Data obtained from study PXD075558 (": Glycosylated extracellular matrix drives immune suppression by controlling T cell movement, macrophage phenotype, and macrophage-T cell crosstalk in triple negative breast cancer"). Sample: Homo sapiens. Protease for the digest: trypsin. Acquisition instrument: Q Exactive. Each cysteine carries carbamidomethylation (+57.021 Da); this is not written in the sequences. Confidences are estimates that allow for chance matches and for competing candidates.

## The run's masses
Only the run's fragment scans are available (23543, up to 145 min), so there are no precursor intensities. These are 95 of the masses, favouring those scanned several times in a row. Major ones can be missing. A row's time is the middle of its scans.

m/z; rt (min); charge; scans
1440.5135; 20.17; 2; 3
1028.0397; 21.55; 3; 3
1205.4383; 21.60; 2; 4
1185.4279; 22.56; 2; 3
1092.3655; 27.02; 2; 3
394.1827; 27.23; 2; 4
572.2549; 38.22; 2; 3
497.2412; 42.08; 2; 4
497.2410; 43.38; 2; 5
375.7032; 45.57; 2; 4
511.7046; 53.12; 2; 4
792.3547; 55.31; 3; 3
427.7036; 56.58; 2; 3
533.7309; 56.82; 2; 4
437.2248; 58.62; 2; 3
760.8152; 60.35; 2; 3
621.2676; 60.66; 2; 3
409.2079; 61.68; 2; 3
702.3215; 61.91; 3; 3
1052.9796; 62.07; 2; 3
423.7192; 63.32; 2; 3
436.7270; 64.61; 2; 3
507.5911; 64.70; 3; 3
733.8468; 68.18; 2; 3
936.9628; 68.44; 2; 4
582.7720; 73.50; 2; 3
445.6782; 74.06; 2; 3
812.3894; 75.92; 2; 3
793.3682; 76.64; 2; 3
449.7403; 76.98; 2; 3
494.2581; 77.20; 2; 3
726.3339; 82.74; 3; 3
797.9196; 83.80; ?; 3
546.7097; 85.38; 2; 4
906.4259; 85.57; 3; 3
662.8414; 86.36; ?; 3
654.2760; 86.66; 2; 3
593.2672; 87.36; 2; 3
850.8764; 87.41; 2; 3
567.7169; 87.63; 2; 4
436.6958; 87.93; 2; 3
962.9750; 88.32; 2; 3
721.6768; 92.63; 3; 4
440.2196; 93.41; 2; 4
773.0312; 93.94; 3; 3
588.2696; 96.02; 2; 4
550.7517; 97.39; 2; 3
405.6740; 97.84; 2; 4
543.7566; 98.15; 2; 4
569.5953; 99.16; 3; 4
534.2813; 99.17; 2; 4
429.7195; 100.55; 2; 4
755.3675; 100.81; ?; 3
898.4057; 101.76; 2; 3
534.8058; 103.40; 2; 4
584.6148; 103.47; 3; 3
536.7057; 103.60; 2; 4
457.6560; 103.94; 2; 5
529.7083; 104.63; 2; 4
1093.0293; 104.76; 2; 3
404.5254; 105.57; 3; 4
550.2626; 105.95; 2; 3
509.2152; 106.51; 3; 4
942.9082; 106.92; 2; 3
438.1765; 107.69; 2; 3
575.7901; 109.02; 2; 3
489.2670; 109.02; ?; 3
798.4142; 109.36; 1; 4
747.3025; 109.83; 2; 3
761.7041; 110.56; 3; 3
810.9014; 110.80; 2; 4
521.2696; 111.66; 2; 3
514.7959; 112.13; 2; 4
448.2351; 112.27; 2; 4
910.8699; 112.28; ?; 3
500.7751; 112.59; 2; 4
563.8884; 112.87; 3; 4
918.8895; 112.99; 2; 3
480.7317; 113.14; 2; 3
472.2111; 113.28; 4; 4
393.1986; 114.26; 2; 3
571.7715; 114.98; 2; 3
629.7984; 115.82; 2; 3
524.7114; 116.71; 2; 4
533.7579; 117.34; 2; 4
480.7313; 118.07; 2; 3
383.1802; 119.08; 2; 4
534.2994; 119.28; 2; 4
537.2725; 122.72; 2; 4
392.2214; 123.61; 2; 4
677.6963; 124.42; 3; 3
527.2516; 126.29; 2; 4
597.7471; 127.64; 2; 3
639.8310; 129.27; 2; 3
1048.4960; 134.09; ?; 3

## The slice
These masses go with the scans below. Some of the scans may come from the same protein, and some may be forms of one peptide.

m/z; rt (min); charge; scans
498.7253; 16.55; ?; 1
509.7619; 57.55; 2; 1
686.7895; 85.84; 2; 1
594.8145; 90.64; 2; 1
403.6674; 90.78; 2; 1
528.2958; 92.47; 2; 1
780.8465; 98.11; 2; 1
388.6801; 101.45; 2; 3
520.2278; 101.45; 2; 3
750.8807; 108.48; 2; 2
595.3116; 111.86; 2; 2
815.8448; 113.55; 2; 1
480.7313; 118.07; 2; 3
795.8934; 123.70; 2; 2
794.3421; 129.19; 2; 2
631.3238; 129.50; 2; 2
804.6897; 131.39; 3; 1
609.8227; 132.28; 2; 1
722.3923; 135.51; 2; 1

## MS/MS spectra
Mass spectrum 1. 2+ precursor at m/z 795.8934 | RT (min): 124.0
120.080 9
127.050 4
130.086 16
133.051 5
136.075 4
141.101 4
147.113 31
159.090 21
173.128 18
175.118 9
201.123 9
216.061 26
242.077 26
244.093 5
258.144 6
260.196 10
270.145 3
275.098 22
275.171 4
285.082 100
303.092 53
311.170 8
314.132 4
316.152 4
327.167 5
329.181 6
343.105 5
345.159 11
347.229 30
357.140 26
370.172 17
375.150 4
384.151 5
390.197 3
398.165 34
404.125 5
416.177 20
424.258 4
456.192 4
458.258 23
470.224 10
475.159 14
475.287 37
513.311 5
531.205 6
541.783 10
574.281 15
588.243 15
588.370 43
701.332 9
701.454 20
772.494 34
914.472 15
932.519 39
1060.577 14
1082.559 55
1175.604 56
Labelled peaks: y1 (147.113), y2 (260.196), y3 (347.229), y4 (475.287), y5 (588.370), y6 (701.454), y7 (772.494), y8 (932.519), y9 (1060.577), y10 (1175.604), b2 (216.061), b3 (303.092), b4 (416.177), b5 (531.205), y1-NH3 (130.086), y4-NH3 (458.258), b3-H2O (285.082), b4-H2O (398.165), a3 (275.098), int SI-CO (173.128), int SI (201.123), int DQ (244.093), int IQS-H2O (311.170), int DSI (316.152), int IQS (329.181), int CAL (345.159), int DQC (404.125), int DQCA (475.159)
Best candidate: [Carbamyl]-GDSIDQCALIQSIK, probability 90%

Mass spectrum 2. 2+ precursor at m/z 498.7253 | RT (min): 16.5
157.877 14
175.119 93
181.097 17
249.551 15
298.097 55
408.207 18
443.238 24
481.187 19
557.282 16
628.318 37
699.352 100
Labelled peaks: y1 (175.119), y4 (443.238), y5 (557.282), y6 (628.318), y7 (699.352), b2 (298.097)
Best candidate: CHAANPNGR, probability 99%

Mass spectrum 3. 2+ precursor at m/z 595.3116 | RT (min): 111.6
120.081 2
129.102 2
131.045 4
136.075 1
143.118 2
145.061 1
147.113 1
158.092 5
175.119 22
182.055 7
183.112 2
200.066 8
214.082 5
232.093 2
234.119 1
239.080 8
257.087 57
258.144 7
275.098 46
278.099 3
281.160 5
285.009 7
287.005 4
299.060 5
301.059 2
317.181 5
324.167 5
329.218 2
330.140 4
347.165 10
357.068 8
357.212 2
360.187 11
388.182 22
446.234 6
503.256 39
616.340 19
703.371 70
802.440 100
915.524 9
Labelled peaks: y1 (175.119), y3 (347.165), y4 (446.234), y5 (503.256), y6 (616.340), y7 (703.371), y8 (802.440), y9 (915.524), b1 (131.045), b3 (275.098), b4 (388.182), y1-NH3 (158.092), y3-NH3 (330.140), b2-H2O (200.066), b3-H2O (257.087), a4 (360.187), int SG (145.061), int SGI (258.144), int SGIV (357.212)
Best candidate: [Carbamyl]-SSGIVSLGVGDR, probability 90%

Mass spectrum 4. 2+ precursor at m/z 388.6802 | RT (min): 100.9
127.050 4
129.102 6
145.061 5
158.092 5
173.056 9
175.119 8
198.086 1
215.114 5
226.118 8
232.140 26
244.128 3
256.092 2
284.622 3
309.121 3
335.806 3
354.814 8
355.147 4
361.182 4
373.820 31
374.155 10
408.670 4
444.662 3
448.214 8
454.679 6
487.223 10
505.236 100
Labelled peaks: y1 (175.119), y2 (232.140), y3 (361.182), y4 (448.214), y5 (505.236), b2 (173.056), y1-NH3 (158.092), y2-NH3 (215.114), y5-H2O (487.223), a2 (145.061), a3 (244.128)
Best candidate: DGVGSEGR, probability 99%

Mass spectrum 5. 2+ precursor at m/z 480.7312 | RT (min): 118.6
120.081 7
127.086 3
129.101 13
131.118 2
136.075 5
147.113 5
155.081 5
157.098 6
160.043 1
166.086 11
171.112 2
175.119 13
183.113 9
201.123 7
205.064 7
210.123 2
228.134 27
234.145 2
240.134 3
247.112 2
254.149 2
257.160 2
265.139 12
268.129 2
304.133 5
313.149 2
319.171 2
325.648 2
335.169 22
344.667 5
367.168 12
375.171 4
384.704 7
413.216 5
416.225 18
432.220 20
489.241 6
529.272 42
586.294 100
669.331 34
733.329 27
Labelled peaks: y1 (175.119), y3 (319.171), y4 (432.220), y5 (529.272), y5++ (265.139), y6 (586.294), y7 (733.329), y7++ (367.168), b3 (228.134), b4 (375.171), y7-CH4SO (669.331), y7-CH4SO++ (335.169), b3-H2O (210.123), int GP-CO (127.086), int GV-CO (129.101), int GP (155.081), int GV (157.098), int M[Oxidation]G (205.064), int VM[Oxidation] (247.112), int GPP[Oxidation] (268.129), int GVM[Oxidation] (304.133)
Best candidate: AGVM[Oxidation]GPP[Oxidation]GSR, probability 70%

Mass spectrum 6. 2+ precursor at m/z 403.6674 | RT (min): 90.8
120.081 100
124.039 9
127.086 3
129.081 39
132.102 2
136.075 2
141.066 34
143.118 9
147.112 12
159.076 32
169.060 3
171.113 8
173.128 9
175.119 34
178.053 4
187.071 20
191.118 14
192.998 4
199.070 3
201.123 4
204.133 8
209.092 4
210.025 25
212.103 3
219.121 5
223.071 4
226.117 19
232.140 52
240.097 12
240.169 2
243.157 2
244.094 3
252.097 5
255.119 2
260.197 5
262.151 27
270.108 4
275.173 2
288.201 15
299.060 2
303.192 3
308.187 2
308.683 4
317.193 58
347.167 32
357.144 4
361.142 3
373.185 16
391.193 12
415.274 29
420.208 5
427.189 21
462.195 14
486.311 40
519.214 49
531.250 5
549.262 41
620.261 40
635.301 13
Labelled peaks: y1 (175.119), y2 (232.140), y3 (347.167), y4 (462.195), y5 (519.214), y6 (620.261), b2 (187.071), b2-H2O (169.060), b3-H2O (270.108), a2 (159.076)
Best candidate: GETGDDGR, probability 99%

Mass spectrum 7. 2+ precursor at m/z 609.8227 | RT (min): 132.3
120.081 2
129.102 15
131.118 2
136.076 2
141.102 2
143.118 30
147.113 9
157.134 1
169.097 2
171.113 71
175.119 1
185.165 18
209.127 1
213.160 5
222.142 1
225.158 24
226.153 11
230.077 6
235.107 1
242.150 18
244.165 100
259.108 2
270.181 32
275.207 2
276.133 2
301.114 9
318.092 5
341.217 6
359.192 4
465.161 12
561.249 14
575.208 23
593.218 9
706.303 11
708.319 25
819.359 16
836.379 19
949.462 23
Labelled peaks: y1 (147.113), y2 (244.165), y3 (359.192), y5 (561.249), y6 (708.319), y7 (836.379), y8 (949.462), b2 (171.113), b3 (270.181), y1-H2O (129.102), y2-H2O (226.153), y7-NH3 (819.359), a2 (143.118), int VI-CO (185.165), int VI (213.160), int FS (235.107), int IQ (242.150), int QF (276.133), int SDD (318.092), int VIQ (341.217), int FSDD (465.161), imm. F (120.081)
Best candidate: VAVIQFSDDPK, probability 99%

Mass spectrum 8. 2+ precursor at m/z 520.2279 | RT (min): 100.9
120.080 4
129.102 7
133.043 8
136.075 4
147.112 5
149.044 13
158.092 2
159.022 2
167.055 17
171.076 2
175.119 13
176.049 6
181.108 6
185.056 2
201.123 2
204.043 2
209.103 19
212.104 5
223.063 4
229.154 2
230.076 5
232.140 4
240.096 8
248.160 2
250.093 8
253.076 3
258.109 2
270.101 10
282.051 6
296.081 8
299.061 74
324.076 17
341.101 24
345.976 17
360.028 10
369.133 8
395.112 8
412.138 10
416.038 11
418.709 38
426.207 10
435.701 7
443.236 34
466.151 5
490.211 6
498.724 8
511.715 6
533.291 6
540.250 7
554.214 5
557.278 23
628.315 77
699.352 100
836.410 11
Relative to scan 2, this peptide measures about 43.01 Da heavier. The peaks in common include scan 2's y1, y4, y5, y6 and y7. Moved by the same mass: that scan's b2 to 341.101.
Labelled peaks: y1 (175.119), y2 (232.140), y4 (443.236), y5 (557.278), y6 (628.315), y7 (699.352), y8 (836.410), y8++ (418.709), b1 (204.043), b2 (341.101), b3 (412.138), y1-NH3 (158.092), y4-NH3 (426.207), y5-NH3 (540.250), a1 (176.049), p-NH3++ (511.715), int HA-CO (181.108), int HA (209.103), int NP (212.104), imm. C(cam) (133.043)
Best candidate: [Carbamyl]-CHAANPNGR, probability 90%

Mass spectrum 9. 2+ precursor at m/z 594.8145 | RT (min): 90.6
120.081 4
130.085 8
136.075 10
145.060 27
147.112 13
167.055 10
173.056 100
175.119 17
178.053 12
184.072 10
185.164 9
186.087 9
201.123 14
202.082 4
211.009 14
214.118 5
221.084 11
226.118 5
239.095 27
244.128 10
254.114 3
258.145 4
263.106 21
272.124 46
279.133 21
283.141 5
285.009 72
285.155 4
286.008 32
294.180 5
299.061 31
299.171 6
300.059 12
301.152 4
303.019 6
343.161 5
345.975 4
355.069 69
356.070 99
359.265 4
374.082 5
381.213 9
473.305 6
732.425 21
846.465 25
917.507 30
Labelled peaks: y1 (147.112), y3 (359.265), y4 (473.305), y7 (732.425), y8 (846.465), y9 (917.507), b1 (173.056), b2 (272.124), b3 (343.161), y1-NH3 (130.085), b2-H2O (254.114), a1 (145.060), a2 (244.128), int VAN (285.155), int ANL (299.171)
Best candidate: [Carbamyl]-EVANSTANLVK, probability 90%

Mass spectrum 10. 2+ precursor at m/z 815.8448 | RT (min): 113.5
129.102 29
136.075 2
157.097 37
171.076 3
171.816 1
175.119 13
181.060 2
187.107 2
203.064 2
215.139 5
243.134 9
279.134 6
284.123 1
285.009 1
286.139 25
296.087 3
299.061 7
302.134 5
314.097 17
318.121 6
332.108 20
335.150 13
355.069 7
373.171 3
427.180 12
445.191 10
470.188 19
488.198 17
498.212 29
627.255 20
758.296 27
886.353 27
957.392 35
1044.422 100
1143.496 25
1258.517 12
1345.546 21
Labelled peaks: y1 (175.119), y2 (335.150), y3 (498.212), y4 (627.255), y5 (758.296), y6 (886.353), y7 (957.392), y8 (1044.422), y9 (1143.496), y10 (1258.517), y11 (1345.546), b1 (157.097), b2 (286.139), b3 (373.171), b4 (488.198), y2-NH3 (318.121), b4-H2O (470.188), a1 (129.102), int VS (187.107), int SDV-H2O (284.123), int SDV (302.134), int ESD-H2O (314.097), int ESD (332.108), imm. Y (136.075)
Best candidate: [Carbamyl]-LESDVSAQMEYCR, probability 90%

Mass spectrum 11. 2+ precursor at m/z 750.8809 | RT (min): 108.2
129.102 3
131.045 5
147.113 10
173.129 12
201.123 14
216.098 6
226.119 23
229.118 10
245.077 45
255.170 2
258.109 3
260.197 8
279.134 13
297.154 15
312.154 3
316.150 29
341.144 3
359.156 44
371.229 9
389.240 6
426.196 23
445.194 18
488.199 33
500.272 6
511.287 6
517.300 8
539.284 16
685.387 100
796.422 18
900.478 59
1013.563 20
Labelled peaks: y1 (147.113), y2 (260.197), y3 (389.240), y4 (517.300), y6 (685.387), y8 (900.478), y9 (1013.563), b1 (131.045), b3 (359.156), b4 (488.199), y1-H2O (129.102), y3-H2O (371.229), y4-NH3 (500.272), y7-NH3 (796.422), b2-H2O (226.119), b3-H2O (341.144), int IS-CO (173.129), int IS (201.123), int SQ (216.098), int LD (229.118), int DE (245.077), int QE (258.109), int QPA (297.154), int PAQE (426.196), int DEIS (445.194), int PAQEL (539.284)
Best candidate: [Carbamyl]-SLDEISQPAQELK, probability 90%

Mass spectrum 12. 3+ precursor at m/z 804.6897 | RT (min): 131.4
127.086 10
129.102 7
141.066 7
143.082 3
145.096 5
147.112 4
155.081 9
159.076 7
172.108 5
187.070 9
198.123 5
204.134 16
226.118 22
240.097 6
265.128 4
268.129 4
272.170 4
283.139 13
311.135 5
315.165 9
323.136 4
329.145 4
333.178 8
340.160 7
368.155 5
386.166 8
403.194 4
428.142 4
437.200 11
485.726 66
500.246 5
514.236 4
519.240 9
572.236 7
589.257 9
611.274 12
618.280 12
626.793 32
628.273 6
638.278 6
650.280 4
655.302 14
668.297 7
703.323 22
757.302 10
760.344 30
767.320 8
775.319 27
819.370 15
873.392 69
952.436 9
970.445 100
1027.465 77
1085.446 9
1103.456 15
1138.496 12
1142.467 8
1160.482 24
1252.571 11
Labelled peaks: no assignments
Best candidate: unassigned

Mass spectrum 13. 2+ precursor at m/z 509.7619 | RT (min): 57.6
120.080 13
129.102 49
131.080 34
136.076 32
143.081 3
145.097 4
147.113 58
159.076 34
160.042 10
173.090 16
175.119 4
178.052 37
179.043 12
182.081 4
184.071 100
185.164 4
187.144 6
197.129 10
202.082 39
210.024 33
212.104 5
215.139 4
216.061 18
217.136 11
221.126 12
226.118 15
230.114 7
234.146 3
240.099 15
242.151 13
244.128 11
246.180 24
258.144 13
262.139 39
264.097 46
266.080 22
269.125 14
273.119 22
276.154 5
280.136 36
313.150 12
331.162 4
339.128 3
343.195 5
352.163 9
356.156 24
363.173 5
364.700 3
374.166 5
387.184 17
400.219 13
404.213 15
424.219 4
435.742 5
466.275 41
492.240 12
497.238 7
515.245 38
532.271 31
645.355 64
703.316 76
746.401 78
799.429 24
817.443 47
Labelled peaks: y1 (147.113), y2 (276.154), y3 (404.213), y4 (532.271), y5 (645.355), y6 (746.401), y7 (817.443), b2 (202.082), b3 (273.119), b4 (374.166), y1-H2O (129.102), y2-H2O (258.144), y3-NH3 (387.184), y4-NH3 (515.245), y6-H2O++ (364.700), y7-H2O (799.429), y7-H2O++ (400.219), b2-H2O (184.071), b4-H2O (356.156), int AA (143.081), int AT-CO (145.097), int AT (173.090), int TL-CO (187.144), int TL-H2O (197.129), int TL (215.139), int AAT-H2O (226.118), int LQ (242.151), int AAT (244.128), int TLQ (343.195)
Best candidate: [Carbamyl]-SAATLQQEK, probability 85%

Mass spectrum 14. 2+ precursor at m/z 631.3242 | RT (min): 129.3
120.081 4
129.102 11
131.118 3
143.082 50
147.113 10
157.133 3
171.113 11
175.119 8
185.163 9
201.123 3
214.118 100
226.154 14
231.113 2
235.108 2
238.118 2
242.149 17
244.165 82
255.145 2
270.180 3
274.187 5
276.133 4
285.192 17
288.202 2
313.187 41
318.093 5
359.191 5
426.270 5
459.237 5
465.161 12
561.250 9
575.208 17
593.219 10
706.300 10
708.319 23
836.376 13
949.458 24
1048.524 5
Compared with scan 7, this peptide measures about 43.00 Da heavier. Recurring here: that scan's y1, y2, y3, y5, y6, y7 and y8. Shifted by that mass: scan 7's b2 to 214.118, b3 to 313.187.
Labelled peaks: y1 (147.113), y2 (244.165), y3 (359.191), y5 (561.250), y6 (708.319), y7 (836.376), y8 (949.458), y9 (1048.524), b1 (143.082), b2 (214.118), b3 (313.187), b4 (426.270), y1-H2O (129.102), y2-H2O (226.154), a3 (285.192), int AV (171.113), int FS (235.108), int IQ (242.149), int QF (276.133), int SDD (318.093), int FSDD (465.161), imm. F (120.081)
Best candidate: [Carbamyl]-VAVIQFSDDPK, probability 90%

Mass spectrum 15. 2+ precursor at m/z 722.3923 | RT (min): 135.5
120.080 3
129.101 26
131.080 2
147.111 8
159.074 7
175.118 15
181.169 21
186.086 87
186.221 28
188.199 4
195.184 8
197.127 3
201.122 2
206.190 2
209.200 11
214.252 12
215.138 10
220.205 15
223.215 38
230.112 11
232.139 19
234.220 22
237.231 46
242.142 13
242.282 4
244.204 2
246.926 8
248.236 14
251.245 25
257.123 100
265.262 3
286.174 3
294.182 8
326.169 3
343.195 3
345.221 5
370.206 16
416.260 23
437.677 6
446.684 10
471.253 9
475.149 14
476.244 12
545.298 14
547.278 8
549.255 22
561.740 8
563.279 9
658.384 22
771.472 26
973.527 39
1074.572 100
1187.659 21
Labelled peaks: y1 (175.118), y2 (232.139), y3 (345.221), y4 (416.260), y5 (545.298), y6 (658.384), y7 (771.472), y9 (973.527), y10 (1074.572), y11 (1187.659), b2 (186.086), b3 (257.123), b4 (370.206), b5 (471.253), int IT-H2O (197.127), int IT (215.138), int AIT (286.174)
Best candidate: [Carbamyl]-AAAITSDILEALGR, probability 85%

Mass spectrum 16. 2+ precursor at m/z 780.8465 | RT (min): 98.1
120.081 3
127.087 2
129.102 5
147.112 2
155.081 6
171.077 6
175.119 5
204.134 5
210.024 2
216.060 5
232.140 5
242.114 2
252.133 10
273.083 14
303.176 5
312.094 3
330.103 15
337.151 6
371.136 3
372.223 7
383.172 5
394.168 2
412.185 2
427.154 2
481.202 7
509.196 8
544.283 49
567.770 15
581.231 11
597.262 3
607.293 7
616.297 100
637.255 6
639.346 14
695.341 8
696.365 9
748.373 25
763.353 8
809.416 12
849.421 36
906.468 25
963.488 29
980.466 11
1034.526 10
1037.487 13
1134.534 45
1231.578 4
Labelled peaks: y1 (175.119), y2 (232.140), y3 (303.176), y6 (544.283), y8 (748.373), y9 (849.421), y10 (980.466), y11 (1037.487), y12 (1134.534), y12++ (567.770), y13 (1231.578), y13++ (616.297), b2 (216.060), b3 (273.083), b4 (330.103), b5 (427.154), b7 (581.231), y13-H2O++ (607.293), b4-H2O (312.094), int GP-CO (127.087), int GP (155.081), int P[Oxidation]G (171.077), int P[Oxidation]GA (242.114), int GPP (252.133), int PPGM (383.172), imm. F (120.081)
Best candidate: [Carbamyl]-GDGGPPGMTGFP[Oxidation]GAAGR, probability 90%

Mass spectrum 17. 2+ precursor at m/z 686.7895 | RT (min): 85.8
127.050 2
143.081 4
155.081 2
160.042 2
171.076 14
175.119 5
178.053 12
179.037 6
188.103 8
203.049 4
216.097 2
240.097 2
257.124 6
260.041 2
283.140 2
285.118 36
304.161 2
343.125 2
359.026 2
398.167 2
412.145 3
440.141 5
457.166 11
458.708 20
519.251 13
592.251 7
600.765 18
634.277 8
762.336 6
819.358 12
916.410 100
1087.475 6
Labelled peaks: y1 (175.119), y2 (304.161), y4 (519.251), y5 (634.277), y6 (762.336), y7 (819.358), y8 (916.410), y8++ (458.708), y10 (1087.475), y11++ (600.765), b4 (343.125), b5 (457.166), y11-NH3++ (592.251), b5-NH3 (440.141), int P[Oxidation]G-CO (143.081), int PG (155.081), int P[Oxidation]G (171.076), int SQ-CO (188.103), int SQ (216.097), int PGQ (283.140), int P[Oxidation]GN (285.118), int PGQD (398.167)
Best candidate: GDP[Oxidation]GNPGQDSQER, probability 90%

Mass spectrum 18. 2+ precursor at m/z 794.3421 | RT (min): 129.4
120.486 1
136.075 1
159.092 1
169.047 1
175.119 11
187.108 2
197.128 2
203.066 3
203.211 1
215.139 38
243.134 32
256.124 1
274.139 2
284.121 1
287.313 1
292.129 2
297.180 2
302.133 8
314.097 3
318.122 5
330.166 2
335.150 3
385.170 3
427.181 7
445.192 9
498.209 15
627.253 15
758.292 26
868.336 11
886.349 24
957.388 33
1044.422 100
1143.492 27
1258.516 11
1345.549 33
Against scan 10, this peptide measures about 43.01 Da lighter. Recurring here: scan 10's y4, y5, y6, y7, y8, y9, y10 and y11. Shifted by that mass: scan 10's b2 to 243.134, b3 to 330.166, b4 to 445.192.
Labelled peaks: y1 (175.119), y2 (335.150), y3 (498.209), y4 (627.253), y5 (758.292), y6 (886.349), y7 (957.388), y8 (1044.422), y9 (1143.492), y10 (1258.516), y11 (1345.549), b2 (243.134), b3 (330.166), b4 (445.192), y2-NH3 (318.122), y6-H2O (868.336), b4-H2O (427.181), a2 (215.139), int VS (187.108), int SD (203.066), int SDV-H2O (284.121), int SDV (302.133), imm. Y (136.075)
Best candidate: LESDVSAQMEYCR, probability 99%

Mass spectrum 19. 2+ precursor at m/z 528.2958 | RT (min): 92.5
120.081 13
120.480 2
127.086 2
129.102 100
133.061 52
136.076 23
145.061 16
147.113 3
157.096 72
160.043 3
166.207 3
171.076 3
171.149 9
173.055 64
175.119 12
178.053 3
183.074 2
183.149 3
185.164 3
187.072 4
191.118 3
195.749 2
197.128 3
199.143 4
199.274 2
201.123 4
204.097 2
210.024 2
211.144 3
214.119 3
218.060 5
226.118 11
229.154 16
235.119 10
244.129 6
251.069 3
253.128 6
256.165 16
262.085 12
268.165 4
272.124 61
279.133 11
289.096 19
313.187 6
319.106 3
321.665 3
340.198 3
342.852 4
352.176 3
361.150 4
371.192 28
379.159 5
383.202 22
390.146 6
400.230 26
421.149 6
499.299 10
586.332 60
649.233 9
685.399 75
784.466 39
Labelled peaks: y1 (175.119), y3 (400.230), y4 (499.299), y5 (586.332), y6 (685.399), y7 (784.466), b1 (173.055), b2 (272.124), b3 (371.192), y3-NH3 (383.202), a1 (145.061), a2 (244.129), int VV-CO (171.149), int VP (197.128), int VV (199.143), int PQ (226.118)
Best candidate: [Carbamyl]-EVVVSVPQR, probability 90%

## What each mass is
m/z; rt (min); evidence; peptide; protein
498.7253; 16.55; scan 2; CHAANPNGR; FGB
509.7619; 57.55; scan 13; [Carbamyl]-SAATLQQEK; FBLN1
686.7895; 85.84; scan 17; GDP[Oxidation]GNPGQDSQER; COL6A3
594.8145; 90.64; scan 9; [Carbamyl]-EVANSTANLVK; TLN1 (or a close relative)
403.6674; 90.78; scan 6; GETGDDGR; COL6A3
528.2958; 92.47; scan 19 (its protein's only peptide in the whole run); [Carbamyl]-EVVVSVPQR; NUP210 (rests on one peptide)
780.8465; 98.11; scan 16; [Carbamyl]-GDGGPPGMTGFP[Oxidation]GAAGR; COL1A2
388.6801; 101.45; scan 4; DGVGSEGR; COL6A3
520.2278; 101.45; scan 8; [Carbamyl]-CHAANPNGR; FGB
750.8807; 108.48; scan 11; [Carbamyl]-SLDEISQPAQELK; COL6A3
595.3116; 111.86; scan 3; [Carbamyl]-SSGIVSLGVGDR; COL6A3
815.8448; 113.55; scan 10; [Carbamyl]-LESDVSAQMEYCR; FGB
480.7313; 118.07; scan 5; AGVM[Oxidation]GPP[Oxidation]GSR (uncertain); COL1A2, if the peptide is right
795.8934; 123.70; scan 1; [Carbamyl]-GDSIDQCALIQSIK; COL6A3
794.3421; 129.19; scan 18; LESDVSAQMEYCR; FGB
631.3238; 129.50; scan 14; [Carbamyl]-VAVIQFSDDPK; COL6A3
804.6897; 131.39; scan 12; not assigned; -
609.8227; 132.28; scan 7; VAVIQFSDDPK; COL6A3
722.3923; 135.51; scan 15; [Carbamyl]-AAAITSDILEALGR; POSTN

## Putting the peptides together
- Scans 1, 3, 4, 6, 7, 11, 14 and 17: 7 peptides of Collagen alpha-3(VI) chain (COL6A3, P12111). These scans cover residues 561-573, 1271-1281, 1565-1576, 2155-2167, 2291-2306 and 2371-2384 of its 3177 residues.
- Scans 2, 8, 10 and 18: 2 peptides of Fibrinogen beta chain (FGB, P02675). These scans cover residues 212-224 and 437-445 of its 491 residues.